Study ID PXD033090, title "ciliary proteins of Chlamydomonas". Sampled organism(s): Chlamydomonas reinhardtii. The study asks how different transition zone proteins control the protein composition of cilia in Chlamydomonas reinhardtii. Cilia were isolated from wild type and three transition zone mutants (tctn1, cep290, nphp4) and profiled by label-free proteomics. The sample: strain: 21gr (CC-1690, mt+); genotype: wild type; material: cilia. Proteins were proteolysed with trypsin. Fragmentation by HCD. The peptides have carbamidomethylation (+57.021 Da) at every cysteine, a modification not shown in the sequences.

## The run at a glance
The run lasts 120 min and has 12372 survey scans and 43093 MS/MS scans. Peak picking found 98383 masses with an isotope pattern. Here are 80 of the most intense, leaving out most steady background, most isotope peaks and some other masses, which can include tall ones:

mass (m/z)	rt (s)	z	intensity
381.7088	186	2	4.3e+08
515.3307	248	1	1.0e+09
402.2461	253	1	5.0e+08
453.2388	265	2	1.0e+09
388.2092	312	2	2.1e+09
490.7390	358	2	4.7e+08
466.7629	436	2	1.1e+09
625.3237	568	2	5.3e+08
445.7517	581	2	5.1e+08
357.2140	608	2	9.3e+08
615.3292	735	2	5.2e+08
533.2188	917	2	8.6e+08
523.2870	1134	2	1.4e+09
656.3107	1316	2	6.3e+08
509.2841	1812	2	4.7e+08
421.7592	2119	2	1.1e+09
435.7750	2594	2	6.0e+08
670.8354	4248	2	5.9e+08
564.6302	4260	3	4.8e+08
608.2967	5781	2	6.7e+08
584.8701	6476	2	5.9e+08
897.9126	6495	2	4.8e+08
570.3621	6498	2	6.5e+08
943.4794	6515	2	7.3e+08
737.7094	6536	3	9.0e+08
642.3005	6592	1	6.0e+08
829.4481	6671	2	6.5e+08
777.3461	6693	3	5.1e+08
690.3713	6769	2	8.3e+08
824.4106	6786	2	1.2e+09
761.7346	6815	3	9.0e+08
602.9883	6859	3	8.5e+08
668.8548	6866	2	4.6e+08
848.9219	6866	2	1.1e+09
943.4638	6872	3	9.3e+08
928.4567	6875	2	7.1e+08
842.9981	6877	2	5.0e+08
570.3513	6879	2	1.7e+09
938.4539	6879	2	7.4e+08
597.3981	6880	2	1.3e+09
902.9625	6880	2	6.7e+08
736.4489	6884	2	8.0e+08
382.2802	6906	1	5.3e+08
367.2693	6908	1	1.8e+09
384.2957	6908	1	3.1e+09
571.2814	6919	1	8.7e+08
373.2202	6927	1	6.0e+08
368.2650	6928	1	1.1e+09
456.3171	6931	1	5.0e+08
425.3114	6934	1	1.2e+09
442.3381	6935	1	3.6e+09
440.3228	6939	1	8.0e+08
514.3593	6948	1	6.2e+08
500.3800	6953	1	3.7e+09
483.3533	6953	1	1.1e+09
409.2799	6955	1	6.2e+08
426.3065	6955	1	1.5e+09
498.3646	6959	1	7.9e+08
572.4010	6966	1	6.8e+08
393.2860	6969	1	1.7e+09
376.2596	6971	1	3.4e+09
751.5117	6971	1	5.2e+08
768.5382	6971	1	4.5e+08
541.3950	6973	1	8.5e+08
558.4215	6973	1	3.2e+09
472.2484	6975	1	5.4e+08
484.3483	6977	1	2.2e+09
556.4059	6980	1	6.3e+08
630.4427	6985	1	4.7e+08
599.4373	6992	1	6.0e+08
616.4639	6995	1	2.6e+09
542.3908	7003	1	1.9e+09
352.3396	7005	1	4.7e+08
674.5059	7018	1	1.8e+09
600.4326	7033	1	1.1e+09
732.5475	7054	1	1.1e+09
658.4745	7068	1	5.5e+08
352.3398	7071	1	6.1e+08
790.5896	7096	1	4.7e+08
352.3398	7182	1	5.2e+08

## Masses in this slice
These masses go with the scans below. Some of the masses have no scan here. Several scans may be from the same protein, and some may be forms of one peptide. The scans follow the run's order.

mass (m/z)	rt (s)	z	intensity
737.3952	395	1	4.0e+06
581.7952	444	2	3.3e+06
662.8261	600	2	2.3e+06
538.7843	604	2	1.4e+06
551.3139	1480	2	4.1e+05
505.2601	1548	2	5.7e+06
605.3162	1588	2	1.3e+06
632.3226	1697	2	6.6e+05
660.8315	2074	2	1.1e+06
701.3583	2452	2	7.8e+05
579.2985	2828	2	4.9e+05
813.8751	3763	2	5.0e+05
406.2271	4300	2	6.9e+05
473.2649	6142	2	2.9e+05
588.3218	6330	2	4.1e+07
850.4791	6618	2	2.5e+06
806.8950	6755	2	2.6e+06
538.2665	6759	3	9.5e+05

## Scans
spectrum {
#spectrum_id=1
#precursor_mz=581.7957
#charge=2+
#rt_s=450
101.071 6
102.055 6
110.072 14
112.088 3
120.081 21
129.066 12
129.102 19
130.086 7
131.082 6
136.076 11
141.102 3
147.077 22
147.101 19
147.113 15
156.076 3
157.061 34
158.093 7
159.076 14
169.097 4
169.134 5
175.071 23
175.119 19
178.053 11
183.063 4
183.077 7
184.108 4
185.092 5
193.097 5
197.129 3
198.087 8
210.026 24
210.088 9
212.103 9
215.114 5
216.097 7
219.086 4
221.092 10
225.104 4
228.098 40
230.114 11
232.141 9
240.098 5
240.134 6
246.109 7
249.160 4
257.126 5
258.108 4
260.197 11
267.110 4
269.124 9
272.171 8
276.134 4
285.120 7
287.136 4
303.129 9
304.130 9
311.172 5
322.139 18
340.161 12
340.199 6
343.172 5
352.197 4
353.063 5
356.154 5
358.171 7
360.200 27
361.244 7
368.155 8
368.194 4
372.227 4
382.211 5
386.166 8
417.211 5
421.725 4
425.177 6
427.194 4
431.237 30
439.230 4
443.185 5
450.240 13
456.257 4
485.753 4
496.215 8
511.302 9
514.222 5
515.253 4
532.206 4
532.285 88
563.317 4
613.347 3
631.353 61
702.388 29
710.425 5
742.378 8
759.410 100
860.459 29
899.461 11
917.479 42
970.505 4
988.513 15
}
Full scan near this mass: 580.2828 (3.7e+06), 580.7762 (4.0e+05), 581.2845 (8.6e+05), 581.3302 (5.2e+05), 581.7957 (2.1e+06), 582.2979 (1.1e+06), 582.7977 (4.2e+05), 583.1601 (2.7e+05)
Peak annotations: 175.119 = y1 +R | 232.141 = y2 +G | 360.200 = y4 +GA | 431.237 = y5 +A | 532.285 = y6 +T | 631.353 = y7 +V | 702.388 = y8 +A | 759.410 = y9 +G | 860.459 = y10 +T | 917.479 = y11 +G | 988.513 = y12 +A | 175.071 = b2 +SS | 246.109 = b3 +A | 303.129 = b4 +G | 158.093 = y1-NH3 | 215.114 = y2-NH3 | 343.172 = y4-NH3 | 515.253 = y6-NH3 | 613.347 = y7-H2O | 742.378 = y9-NH3 | 421.725 = y10-H2O(2+) | 450.240 = y11-H2O(2+) | 970.505 = y12-H2O | 485.753 = y12-H2O(2+) | 157.061 = b2-H2O | 228.098 = b3-H2O | 285.120 = b4-H2O | 386.166 = b5-H2O | 443.185 = b6-H2O | 514.222 = b7-H2O | 147.077 = a2 | 101.071 = internal-AG-CO | 129.066 = internal-AG | 131.082 = internal-SA-CO | 159.076 = internal-SA | 198.087 = internal-SAG-H2O | 212.103 = internal-AGT-H2O | 216.097 = internal-SAG | 230.114 = internal-AGT | 257.126 = internal-AGAG | 287.136 = internal-AGTG | 112.088 = immonium R-NH3
Potential peptides: {"SSAGTGAVTAGAGR": "99%"}
Source protein: Uncharacterized protein (CHLRE_03g201200v5, A0A2K3DZF1)

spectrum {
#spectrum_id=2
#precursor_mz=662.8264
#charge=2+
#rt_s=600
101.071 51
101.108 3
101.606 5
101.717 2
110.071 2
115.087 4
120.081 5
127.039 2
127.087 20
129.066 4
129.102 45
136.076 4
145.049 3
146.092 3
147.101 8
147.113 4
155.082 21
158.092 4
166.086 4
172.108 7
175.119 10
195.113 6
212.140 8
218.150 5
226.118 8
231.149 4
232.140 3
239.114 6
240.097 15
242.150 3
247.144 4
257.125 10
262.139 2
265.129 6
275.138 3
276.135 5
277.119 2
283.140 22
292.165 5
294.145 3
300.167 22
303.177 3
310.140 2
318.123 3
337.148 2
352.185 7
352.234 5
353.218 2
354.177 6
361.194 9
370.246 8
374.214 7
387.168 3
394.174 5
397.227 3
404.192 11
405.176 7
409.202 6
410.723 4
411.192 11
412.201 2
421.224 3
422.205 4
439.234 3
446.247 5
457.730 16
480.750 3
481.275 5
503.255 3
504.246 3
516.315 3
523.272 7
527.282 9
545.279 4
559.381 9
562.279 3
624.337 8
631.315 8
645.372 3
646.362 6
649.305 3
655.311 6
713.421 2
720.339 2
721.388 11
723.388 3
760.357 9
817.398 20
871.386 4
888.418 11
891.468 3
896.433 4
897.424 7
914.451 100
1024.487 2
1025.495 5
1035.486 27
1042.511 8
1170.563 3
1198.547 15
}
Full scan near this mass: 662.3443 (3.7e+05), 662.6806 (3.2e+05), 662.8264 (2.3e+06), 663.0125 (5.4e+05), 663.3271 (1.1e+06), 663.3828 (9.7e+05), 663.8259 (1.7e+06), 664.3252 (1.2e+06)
Peak annotations: 175.119 = y1 +R | 303.177 = y2 +Q | 562.279 = y4 +MQ | 649.305 = y5 +S | 720.339 = y6 +A | 817.398 = y7 +P | 409.202 = y7(2+) | 914.451 = y8 +P | 457.730 = y8(2+) | 1042.511 = y9 +Q | 1170.563 = y10 +Q | 155.082 = b2 +GP | 283.140 = b3 +Q | 158.092 = y1-NH3 | 896.433 = y8-H2O | 897.424 = y8-NH3 | 265.129 = b3-H2O | 394.174 = b4-NH3 | 127.087 = a2 | 354.177 = internal-PQQ | 387.168 = internal-PASM | 101.071 = immonium Q
Potential peptides: {"GPQQPPASMQQR": "99%"}
Source protein: Uncharacterized protein (CHLRE_03g201200v5, A0A2K3DZF1)

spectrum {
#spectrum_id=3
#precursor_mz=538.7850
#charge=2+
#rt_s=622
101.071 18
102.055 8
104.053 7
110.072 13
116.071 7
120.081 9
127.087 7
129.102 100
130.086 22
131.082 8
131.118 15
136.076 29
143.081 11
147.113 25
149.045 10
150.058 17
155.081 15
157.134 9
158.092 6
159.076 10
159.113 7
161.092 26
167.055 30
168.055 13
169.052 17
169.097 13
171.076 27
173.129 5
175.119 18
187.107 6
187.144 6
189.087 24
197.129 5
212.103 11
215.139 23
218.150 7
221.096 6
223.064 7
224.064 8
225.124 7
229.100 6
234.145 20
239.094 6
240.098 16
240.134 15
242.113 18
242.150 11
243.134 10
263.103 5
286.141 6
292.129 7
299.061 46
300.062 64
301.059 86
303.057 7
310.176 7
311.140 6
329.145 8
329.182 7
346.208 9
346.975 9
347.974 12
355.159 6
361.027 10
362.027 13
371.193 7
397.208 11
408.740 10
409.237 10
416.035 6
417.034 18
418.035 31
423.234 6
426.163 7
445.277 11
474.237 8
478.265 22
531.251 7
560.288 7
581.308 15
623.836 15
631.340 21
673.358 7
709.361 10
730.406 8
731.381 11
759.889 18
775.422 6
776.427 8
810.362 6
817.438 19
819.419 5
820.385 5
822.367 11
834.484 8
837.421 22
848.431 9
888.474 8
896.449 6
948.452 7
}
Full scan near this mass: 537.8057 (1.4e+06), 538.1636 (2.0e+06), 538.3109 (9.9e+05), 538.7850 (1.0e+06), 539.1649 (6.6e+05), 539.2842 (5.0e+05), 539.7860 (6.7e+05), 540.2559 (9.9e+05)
Peak annotations: 147.113 = y1 +K | 218.150 = y2 +A | 346.208 = y3 +Q | 445.277 = y4 +V | 631.340 = y6 +AD | 730.406 = y7 +V | 817.438 = y8 +S | 888.474 = y9 +A | 189.087 = b2 +TS | 129.102 = y1-H2O | 130.086 = y1-NH3 | 329.182 = y3-NH3 | 171.076 = b2-H2O | 242.113 = b3-H2O | 329.145 = b4-H2O | 161.092 = a2 | 101.071 = immonium Q
Potential peptides: {"TSASVADVQAK": "99%"}
Source protein: Uncharacterized protein (CHLRE_03g201200v5, A0A2K3DZF1)

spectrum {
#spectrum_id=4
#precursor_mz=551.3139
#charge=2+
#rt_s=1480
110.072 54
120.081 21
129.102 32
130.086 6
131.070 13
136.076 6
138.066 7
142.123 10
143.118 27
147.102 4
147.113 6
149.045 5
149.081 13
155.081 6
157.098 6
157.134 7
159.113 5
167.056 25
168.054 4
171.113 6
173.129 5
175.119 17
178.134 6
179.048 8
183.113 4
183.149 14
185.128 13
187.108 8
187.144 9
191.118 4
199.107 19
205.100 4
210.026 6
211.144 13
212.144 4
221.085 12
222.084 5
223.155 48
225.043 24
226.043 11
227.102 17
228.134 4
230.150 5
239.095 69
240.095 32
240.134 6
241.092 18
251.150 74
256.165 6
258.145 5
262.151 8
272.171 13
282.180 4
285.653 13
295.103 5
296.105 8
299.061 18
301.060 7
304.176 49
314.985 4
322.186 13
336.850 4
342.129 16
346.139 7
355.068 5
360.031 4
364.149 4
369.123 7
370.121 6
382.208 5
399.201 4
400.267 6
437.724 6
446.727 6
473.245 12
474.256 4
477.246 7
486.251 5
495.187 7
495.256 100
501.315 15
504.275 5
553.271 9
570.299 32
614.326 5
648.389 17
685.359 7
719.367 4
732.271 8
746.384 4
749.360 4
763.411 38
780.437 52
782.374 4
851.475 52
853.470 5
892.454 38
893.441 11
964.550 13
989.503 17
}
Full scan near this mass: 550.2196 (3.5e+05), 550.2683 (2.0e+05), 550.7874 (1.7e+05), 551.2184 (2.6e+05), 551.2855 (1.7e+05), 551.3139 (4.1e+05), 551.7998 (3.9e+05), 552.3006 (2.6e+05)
Peak annotations: 175.119 = y1 +R | 262.151 = y2 +S | 473.245 = y5 +GPG | 570.299 = y6 +P | 285.653 = y6(2+) | 780.437 = y8 +PI | 851.475 = y9 +A | 964.550 = y10 +L | 251.150 = b2 +HL | 322.186 = b3 +A | 399.201 = y4-NH3 | 553.271 = y6-NH3 | 763.411 = y8-NH3 | 382.208 = y8-NH3(2+) | 304.176 = b3-H2O | 223.155 = a2 | 282.180 = internal-LAP | 110.072 = immonium H
Potential peptides: {"HLAPIPGPGSR": "99%"}
Source protein: Uncharacterized protein (CHLRE_02g097227v5, A0A2K3E239)
Probable second peptide in the scan: LPEDFTKPR [z=2] - 211.144 = b2 | 272.171 = y2 | 400.267 = y3 | 501.315 = y4 | 892.454 = y7 | 989.503 = y8

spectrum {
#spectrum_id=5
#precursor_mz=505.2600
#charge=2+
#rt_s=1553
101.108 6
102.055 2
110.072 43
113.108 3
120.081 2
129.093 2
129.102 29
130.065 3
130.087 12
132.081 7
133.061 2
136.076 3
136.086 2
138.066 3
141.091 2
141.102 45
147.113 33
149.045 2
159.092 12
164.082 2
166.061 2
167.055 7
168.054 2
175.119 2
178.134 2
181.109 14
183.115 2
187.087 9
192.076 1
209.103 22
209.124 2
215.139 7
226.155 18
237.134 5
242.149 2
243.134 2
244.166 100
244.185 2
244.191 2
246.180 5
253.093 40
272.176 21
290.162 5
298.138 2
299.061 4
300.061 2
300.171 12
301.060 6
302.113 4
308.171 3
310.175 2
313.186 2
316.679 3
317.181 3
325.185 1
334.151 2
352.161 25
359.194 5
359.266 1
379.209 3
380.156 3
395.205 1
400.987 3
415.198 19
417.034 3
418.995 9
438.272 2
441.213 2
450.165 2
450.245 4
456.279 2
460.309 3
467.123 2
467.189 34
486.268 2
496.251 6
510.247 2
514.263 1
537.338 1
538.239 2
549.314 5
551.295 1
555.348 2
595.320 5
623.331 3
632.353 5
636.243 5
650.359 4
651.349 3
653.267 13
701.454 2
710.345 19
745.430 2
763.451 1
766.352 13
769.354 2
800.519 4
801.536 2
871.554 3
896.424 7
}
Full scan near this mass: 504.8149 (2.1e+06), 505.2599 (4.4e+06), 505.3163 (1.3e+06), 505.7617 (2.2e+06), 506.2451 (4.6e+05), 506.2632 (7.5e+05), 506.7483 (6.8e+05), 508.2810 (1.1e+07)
Peak annotations: 147.113 = y1 +K | 244.166 = y2 +P | 359.194 = y3 +D | 496.251 = y4 +H | 595.320 = y5 +V | 710.345 = y6 +D | 896.424 = y7 +W | 300.171 = b2 +LW | 415.198 = b3 +D | 514.263 = b4 +V | 766.352 = b6 +HD | 129.102 = y1-H2O | 130.087 = y1-NH3 | 226.155 = y2-H2O | 272.176 = a2 | 486.268 = a4 | 352.161 = internal-DVH | 467.189 = internal-DVHD | 538.239 = internal-WDVH | 101.108 = immonium K | 110.072 = immonium H | 159.092 = immonium W
Potential peptides: {"LWDVHDPK": "99%"}
Source protein: Uncharacterized protein (CHLRE_12g536550v5, A8IVI0)

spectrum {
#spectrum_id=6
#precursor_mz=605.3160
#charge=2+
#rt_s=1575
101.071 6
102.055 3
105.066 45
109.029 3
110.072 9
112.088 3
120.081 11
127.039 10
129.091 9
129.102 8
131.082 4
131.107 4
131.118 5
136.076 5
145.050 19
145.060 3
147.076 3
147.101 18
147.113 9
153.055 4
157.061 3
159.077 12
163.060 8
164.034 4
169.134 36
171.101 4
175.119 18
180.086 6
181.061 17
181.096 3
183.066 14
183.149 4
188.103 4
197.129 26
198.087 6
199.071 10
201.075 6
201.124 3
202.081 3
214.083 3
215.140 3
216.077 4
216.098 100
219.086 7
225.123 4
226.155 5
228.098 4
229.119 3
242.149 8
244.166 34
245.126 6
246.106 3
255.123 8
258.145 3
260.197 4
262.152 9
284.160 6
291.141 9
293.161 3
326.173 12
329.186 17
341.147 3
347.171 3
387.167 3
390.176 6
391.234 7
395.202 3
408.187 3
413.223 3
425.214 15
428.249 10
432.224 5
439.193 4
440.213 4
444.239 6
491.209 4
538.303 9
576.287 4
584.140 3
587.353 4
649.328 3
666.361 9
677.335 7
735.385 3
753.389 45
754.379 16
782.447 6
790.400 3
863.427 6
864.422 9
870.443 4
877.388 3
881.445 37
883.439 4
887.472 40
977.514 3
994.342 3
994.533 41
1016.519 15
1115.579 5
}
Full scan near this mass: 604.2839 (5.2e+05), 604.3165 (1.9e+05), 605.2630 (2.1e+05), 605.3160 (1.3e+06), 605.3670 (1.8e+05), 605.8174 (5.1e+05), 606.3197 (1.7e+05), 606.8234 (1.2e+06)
Peak annotations: 175.119 = y1 +R | 262.152 = y2 +S | 425.214 = y3 +Y | 538.303 = y4 +L | 666.361 = y5 +Q | 753.389 = y6 +S | 881.445 = y7 +Q | 994.533 = y8 +L | 216.098 = b2 +SQ | 329.186 = b3 +L | 245.126 = y2-NH3 | 408.187 = y3-NH3 | 649.328 = y5-NH3 | 735.385 = y6-H2O | 863.427 = y7-H2O | 864.422 = y7-NH3 | 432.224 = y7-H2O(2+) | 977.514 = y8-NH3 | 198.087 = b2-H2O | 199.071 = b2-NH3 | 440.213 = b4-NH3 | 188.103 = a2 | 101.071 = immonium Q | 112.088 = immonium R-NH3 | 136.076 = immonium Y
Potential peptides: {"SQLQSQLYSR": "99%"}
Source protein: Uncharacterized protein (CHLRE_02g097227v5, A0A2K3E239)

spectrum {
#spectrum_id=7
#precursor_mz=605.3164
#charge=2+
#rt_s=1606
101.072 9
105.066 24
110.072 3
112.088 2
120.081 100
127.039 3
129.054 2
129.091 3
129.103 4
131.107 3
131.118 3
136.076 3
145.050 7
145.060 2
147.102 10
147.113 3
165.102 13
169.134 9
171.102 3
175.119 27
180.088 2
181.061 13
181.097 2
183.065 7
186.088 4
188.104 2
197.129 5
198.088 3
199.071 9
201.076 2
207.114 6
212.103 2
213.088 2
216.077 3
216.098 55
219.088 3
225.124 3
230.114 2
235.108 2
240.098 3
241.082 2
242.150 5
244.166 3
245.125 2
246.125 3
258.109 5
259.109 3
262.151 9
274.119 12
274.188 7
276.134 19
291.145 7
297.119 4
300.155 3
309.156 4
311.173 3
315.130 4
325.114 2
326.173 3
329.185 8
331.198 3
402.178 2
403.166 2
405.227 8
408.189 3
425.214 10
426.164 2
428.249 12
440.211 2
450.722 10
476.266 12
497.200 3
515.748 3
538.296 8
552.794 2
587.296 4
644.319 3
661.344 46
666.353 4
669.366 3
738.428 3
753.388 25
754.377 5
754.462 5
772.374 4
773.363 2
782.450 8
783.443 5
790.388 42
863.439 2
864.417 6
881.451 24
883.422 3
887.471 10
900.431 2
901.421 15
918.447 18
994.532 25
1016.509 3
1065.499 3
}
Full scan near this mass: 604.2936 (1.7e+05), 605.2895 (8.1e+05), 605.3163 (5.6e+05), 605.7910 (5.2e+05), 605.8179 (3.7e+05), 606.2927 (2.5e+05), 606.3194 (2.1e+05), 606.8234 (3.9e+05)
Same precursor as scan 6. The peaks in common include that scan's y1, y2, y3, y4, y5, y6, y7 and y8.
Peak annotations: 175.119 = y1 +R | 262.151 = y2 +S | 425.214 = y3 +Y | 538.296 = y4 +L | 666.353 = y5 +Q | 753.388 = y6 +S | 881.451 = y7 +Q | 994.532 = y8 +L | 216.098 = b2 +SQ | 329.185 = b3 +L | 245.125 = y2-NH3 | 408.189 = y3-NH3 | 863.439 = y7-H2O | 864.417 = y7-NH3 | 552.794 = y9-H2O(2+) | 198.088 = b2-H2O | 199.071 = b2-NH3 | 311.173 = b3-H2O | 440.211 = b4-NH3 | 188.104 = a2 | 101.072 = immonium Q | 112.088 = immonium R-NH3 | 136.076 = immonium Y
Potential peptides: {"SQLQSQLYSR": "99%"}
Source protein: Uncharacterized protein (CHLRE_02g097227v5, A0A2K3E239)
Probable second peptide in the scan: GSFQEGQAMVR [z=2] - 145.060 = b2 | 274.188 = y2 | 405.227 = y3 | 476.266 = y4 | 661.344 = y6 | 790.388 = y7 | 918.447 = y8

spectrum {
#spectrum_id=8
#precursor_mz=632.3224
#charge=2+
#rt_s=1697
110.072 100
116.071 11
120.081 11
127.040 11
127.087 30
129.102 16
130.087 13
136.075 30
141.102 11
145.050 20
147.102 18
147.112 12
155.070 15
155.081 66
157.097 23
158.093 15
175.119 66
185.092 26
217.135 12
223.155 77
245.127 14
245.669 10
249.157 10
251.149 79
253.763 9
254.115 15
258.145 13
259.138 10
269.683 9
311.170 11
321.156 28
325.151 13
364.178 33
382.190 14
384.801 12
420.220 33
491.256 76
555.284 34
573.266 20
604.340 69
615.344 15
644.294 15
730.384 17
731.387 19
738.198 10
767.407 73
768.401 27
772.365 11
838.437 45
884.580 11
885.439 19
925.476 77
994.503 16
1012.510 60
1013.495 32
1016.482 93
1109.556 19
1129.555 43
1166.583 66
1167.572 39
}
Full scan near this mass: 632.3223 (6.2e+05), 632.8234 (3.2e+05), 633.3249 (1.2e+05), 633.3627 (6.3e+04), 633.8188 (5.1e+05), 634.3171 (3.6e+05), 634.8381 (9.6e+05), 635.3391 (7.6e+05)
Peak annotations: 175.119 = y1 +R | 420.220 = y4 +GST | 491.256 = y5 +A | 604.340 = y6 +L | 767.407 = y7 +Y | 838.437 = y8 +A | 925.476 = y9 +S | 1012.510 = y10 +S | 1109.556 = y11 +P | 555.284 = y11(2+) | 1166.583 = y12 +G | 155.081 = b2 +PG | 158.093 = y1-NH3 | 259.138 = y2-NH3 | 994.503 = y10-H2O | 321.156 = b4-H2O | 127.087 = a2 | 157.097 = internal-PS-CO | 185.092 = internal-PS | 136.075 = immonium Y
Potential peptides: {"PGPSSAYLAGSTR": "99%"}
Source protein: Uncharacterized protein (CHLRE_03g201200v5, A0A2K3DZF1)

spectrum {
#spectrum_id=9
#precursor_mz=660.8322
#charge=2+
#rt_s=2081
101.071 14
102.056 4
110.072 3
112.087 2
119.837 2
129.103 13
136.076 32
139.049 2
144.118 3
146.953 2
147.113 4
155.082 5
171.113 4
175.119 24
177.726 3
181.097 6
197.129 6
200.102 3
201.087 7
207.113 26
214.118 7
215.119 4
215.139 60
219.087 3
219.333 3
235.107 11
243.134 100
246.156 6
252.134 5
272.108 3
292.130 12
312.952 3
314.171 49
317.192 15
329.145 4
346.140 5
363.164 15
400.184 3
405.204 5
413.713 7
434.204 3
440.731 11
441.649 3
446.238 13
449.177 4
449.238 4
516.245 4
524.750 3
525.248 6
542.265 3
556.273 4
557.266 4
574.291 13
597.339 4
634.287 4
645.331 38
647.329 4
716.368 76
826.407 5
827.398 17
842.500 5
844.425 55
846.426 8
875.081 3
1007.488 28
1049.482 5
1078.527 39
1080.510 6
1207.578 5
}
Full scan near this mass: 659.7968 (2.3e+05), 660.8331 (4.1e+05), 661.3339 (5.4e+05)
Peak annotations: 175.119 = y1 +R | 246.156 = y2 +A | 317.192 = y3 +A | 446.238 = y4 +E | 574.291 = y5 +Q | 645.331 = y6 +A | 716.368 = y7 +A | 844.425 = y8 +Q | 1007.488 = y9 +Y | 1078.527 = y10 +A | 1207.578 = y11 +E | 243.134 = b2 +LE | 314.171 = b3 +A | 557.266 = y5-NH3 | 827.398 = y8-NH3 | 413.713 = y8-H2O(2+) | 215.139 = a2 | 200.102 = internal-QA | 201.087 = internal-EA | 207.113 = internal-AY-CO | 235.107 = internal-AY | 292.130 = internal-YQ | 329.145 = internal-AQE | 363.164 = internal-AYQ | 400.184 = internal-AAQE | 434.204 = internal-AYQA | 101.071 = immonium Q | 102.056 = immonium E | 112.087 = immonium R-NH3 | 136.076 = immonium Y
Potential peptides: {"LEAYQAAQEAAR": "99%"}
Source protein: Uncharacterized protein (CHLRE_02g097227v5, A0A2K3E239)

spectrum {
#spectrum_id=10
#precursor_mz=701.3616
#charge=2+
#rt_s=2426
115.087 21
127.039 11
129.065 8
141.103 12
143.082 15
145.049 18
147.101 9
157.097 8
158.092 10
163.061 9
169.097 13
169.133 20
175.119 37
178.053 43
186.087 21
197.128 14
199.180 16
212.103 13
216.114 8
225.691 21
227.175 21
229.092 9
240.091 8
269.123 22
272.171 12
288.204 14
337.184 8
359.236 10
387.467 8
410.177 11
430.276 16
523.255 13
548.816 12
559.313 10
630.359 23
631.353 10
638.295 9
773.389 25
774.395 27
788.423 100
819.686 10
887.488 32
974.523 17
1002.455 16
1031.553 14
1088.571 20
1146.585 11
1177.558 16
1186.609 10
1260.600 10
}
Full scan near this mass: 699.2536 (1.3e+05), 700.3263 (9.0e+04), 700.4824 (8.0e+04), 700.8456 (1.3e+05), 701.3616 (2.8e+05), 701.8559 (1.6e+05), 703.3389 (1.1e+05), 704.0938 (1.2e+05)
Peak annotations: 175.119 = y1 +R | 288.204 = y2 +I | 359.236 = y3 +A | 430.276 = y4 +A | 559.313 = y5 +E | 630.359 = y6 +A | 788.423 = y8 +SA | 887.488 = y9 +V | 974.523 = y10 +S | 1031.553 = y11 +G | 1088.571 = y12 +G | 143.082 = b2 +AA | 158.092 = y1-NH3 | 410.177 = b7-H2O | 115.087 = a2 | 129.065 = internal-AG | 186.087 = internal-AGG | 229.092 = internal-GGGG
Potential peptides: {"AAGGGGGSVSAAEAAIR": "99%"}
Source protein: Uncharacterized protein (CHLRE_02g097227v5, A0A2K3E239)

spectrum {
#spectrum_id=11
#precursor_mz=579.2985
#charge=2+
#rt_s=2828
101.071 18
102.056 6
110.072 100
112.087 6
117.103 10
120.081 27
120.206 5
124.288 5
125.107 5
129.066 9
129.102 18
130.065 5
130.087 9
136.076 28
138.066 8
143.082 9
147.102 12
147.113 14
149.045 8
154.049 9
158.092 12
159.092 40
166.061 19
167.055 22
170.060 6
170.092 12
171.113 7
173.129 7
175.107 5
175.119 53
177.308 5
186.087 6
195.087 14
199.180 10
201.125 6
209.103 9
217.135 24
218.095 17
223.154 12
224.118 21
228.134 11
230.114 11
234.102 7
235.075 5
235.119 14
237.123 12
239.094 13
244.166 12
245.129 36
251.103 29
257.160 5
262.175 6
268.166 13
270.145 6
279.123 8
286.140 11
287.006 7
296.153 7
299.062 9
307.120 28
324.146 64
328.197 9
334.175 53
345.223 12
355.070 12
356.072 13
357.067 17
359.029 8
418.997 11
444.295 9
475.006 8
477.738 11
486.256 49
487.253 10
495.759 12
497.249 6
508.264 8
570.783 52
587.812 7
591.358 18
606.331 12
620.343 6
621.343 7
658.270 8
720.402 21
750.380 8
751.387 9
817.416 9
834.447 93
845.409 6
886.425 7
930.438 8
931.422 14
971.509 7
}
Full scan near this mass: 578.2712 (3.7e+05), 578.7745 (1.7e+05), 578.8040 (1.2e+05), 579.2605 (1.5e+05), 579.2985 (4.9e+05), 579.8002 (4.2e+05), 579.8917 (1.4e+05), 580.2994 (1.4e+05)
Peak annotations: 175.119 = y1 +R | 345.223 = y3 +AV | 444.295 = y4 +V | 591.358 = y5 +F | 720.402 = y6 +E | 834.447 = y7 +N | 971.509 = y8 +H | 486.256 = y8(2+) | 324.146 = b2 +WH | 158.092 = y1-NH3 | 257.160 = y2-NH3 | 328.197 = y3-NH3 | 817.416 = y7-NH3 | 477.738 = y8-NH3(2+) | 296.153 = a2 | 570.783 = precursor-NH3(2+) | 171.113 = internal-VA | 102.056 = immonium E | 110.072 = immonium H | 112.087 = immonium R-NH3 | 120.081 = immonium F | 159.092 = immonium W
Potential peptides: {"WHNEFVAVR": "99%"}
Source protein: Uncharacterized protein (CHLRE_02g097227v5, A0A2K3E239)

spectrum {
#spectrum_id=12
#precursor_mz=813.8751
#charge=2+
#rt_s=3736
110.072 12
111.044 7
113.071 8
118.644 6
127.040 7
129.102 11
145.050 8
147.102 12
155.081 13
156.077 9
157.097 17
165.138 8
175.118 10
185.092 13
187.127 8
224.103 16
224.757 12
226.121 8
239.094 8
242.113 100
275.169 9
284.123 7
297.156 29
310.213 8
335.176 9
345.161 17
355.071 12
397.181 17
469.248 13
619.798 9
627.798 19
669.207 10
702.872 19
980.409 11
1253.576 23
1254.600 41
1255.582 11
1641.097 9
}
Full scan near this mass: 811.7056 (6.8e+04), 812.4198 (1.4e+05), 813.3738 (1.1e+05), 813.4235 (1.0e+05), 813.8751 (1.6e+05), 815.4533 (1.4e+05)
Peak annotations: none made
Potential peptides: no reliable match

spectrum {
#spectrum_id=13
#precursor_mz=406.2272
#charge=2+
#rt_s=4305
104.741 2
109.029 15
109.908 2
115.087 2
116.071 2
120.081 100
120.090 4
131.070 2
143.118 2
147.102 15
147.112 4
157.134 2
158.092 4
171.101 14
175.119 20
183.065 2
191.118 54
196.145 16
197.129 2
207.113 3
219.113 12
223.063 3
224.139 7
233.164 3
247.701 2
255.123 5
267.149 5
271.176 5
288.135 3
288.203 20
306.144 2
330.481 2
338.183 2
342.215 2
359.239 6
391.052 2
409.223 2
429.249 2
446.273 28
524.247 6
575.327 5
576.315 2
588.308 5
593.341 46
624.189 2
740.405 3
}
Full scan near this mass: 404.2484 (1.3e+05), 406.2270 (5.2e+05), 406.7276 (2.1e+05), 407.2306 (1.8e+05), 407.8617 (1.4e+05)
Peak annotations: 175.119 = y1 +R | 288.203 = y2 +L | 359.239 = y3 +A | 446.273 = y4 +S | 593.341 = y5 +F | 740.405 = y6 +F | 219.113 = b2 +AF | 524.247 = b5 +FSA | 158.092 = y1-NH3 | 271.176 = y2-NH3 | 342.215 = y3-NH3 | 429.249 = y4-NH3 | 575.327 = y5-H2O | 576.315 = y5-NH3 | 191.118 = a2 | 338.183 = a3 | 288.135 = internal-FSA-H2O | 306.144 = internal-FSA | 120.081 = immonium F
Potential peptides: {"AFFSALR": "99%"}
Source protein: Uncharacterized protein (CHLRE_03g201200v5, A0A2K3DZF1)

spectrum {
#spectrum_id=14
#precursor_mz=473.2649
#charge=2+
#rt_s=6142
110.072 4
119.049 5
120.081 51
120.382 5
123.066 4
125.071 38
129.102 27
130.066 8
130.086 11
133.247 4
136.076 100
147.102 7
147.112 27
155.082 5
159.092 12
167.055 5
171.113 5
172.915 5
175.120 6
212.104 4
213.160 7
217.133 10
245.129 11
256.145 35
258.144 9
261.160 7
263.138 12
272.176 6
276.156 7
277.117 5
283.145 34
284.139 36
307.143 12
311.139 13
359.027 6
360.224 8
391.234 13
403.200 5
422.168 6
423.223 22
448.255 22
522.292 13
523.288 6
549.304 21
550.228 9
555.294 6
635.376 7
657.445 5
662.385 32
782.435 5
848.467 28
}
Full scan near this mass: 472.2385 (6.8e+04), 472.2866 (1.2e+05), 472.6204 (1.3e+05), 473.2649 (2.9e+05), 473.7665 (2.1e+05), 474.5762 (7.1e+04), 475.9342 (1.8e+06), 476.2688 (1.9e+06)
Peak annotations: 147.112 = y1 +K | 391.234 = y3 +PF | 448.255 = y4 +G | 549.304 = y5 +T | 662.385 = y6 +L | 848.467 = y7 +W | 284.139 = b2 +PW | 555.294 = b5 +LTG | 129.102 = y1-H2O | 130.086 = y1-NH3 | 256.145 = a2 | 403.200 = internal-TGPF | 120.081 = immonium F | 159.092 = immonium W
Potential peptides: {"PWLTGPFK": "99%"}
Source protein: Uncharacterized protein (CHLRE_03g201200v5, A0A2K3DZF1)

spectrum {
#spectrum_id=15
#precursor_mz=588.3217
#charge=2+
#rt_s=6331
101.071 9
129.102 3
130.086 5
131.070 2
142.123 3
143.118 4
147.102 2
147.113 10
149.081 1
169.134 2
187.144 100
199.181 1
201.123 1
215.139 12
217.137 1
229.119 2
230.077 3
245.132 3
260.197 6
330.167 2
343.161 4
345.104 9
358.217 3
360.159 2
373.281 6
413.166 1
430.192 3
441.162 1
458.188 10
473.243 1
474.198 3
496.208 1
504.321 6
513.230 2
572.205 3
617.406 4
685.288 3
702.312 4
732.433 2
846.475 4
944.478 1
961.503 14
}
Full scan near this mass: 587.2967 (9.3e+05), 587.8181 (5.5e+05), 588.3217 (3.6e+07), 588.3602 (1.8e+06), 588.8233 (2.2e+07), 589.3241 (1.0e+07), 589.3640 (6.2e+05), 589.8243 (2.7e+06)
Peak annotations: none made
Potential peptides: unidentified

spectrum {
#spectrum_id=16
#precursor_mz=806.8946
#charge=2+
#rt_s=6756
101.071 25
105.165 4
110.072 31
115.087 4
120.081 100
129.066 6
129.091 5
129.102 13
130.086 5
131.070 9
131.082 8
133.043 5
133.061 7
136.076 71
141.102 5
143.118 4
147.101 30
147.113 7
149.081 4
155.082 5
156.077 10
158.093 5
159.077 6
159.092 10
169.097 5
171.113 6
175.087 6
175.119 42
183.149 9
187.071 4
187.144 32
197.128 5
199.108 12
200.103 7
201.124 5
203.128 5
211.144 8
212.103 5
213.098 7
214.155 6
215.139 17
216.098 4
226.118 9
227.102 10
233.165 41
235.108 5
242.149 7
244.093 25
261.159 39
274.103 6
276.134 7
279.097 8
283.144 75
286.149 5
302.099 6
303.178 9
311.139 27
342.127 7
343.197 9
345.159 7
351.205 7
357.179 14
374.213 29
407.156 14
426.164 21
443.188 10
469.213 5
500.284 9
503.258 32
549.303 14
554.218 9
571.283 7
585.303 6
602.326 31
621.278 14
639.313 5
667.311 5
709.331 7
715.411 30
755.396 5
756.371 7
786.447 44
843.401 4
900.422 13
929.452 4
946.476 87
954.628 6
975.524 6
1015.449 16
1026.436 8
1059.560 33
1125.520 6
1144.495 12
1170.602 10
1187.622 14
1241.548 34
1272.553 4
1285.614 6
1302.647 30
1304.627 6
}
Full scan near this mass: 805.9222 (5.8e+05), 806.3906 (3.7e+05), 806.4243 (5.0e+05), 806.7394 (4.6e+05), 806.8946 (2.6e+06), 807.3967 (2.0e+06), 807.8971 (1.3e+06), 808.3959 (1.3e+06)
Peak annotations: 175.119 = y1 +R | 303.178 = y2 +Q | 374.213 = y3 +A | 503.258 = y4 +E | 602.326 = y5 +V | 715.411 = y6 +L | 786.447 = y7 +A | 946.476 = y8 +C | 1059.560 = y9 +L | 1187.622 = y10 +Q | 1302.647 = y11 +D | 311.139 = b2 +FY | 426.164 = b3 +D | 667.311 = b5 +QL | 158.093 = y1-NH3 | 286.149 = y2-NH3 | 585.303 = y5-NH3 | 929.452 = y8-NH3 | 1170.602 = y10-NH3 | 1285.614 = y11-NH3 | 283.144 = a2 | 639.313 = a5 | 200.103 = internal-AQ | 214.155 = internal-QL-CO | 216.098 = internal-DQ-CO | 242.149 = internal-QL | 244.093 = internal-DQ | 279.097 = internal-YD | 345.159 = internal-LCA | 357.179 = internal-DQL | 407.156 = internal-YDQ | 101.071 = immonium Q | 120.081 = immonium F | 133.043 = immonium C(cam) | 136.076 = immonium Y
Potential peptides: {"FYDQLCALVEAQR": "99%"}
Source protein: Uncharacterized protein (CHLRE_02g097227v5, A0A2K3E239)

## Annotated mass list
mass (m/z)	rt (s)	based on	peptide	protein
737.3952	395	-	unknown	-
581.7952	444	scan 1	SSAGTGAVTAGAGR	Uncharacterized protein (A0A2K3DZF1)
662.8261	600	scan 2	GPQQPPASMQQR	Uncharacterized protein (A0A2K3DZF1)
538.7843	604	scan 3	TSASVADVQAK	Uncharacterized protein (A0A2K3DZF1)
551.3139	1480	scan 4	HLAPIPGPGSR	Uncharacterized protein (A0A2K3E239)
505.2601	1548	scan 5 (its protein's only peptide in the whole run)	LWDVHDPK	Uncharacterized protein (A8IVI0) (rests on one peptide)
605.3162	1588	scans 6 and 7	SQLQSQLYSR	Uncharacterized protein (A0A2K3E239)
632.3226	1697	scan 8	PGPSSAYLAGSTR	Uncharacterized protein (A0A2K3DZF1)
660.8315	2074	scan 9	LEAYQAAQEAAR	Uncharacterized protein (A0A2K3E239)
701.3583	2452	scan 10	AAGGGGGSVSAAEAAIR	Uncharacterized protein (A0A2K3E239)
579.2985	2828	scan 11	WHNEFVAVR	Uncharacterized protein (A0A2K3E239)
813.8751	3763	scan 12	unknown	-
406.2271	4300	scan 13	AFFSALR	Uncharacterized protein (A0A2K3DZF1)
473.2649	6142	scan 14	PWLTGPFK	Uncharacterized protein (A0A2K3DZF1)
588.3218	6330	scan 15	unknown	-
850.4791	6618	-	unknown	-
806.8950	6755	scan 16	FYDQLCALVEAQR	Uncharacterized protein (A0A2K3E239)
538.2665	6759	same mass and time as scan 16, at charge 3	FYDQLCALVEAQR	Uncharacterized protein (A0A2K3E239)

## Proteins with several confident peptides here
- Scans 1, 2, 3, 8, 13 and 14: 6 peptides of Uncharacterized protein (CHLRE_03g201200v5, A0A2K3DZF1). These scans cover residues 93-99, 157-168, 218-230, 341-362 and 391-401 of its 596 residues.
- Scans 4, 6, 7, 9, 10, 11 and 16: 6 peptides of Uncharacterized protein (CHLRE_02g097227v5, A0A2K3E239). These scans cover residues 221-237, 314-324, 416-424, 429-438, 486-497 and 519-531 of its 745 residues.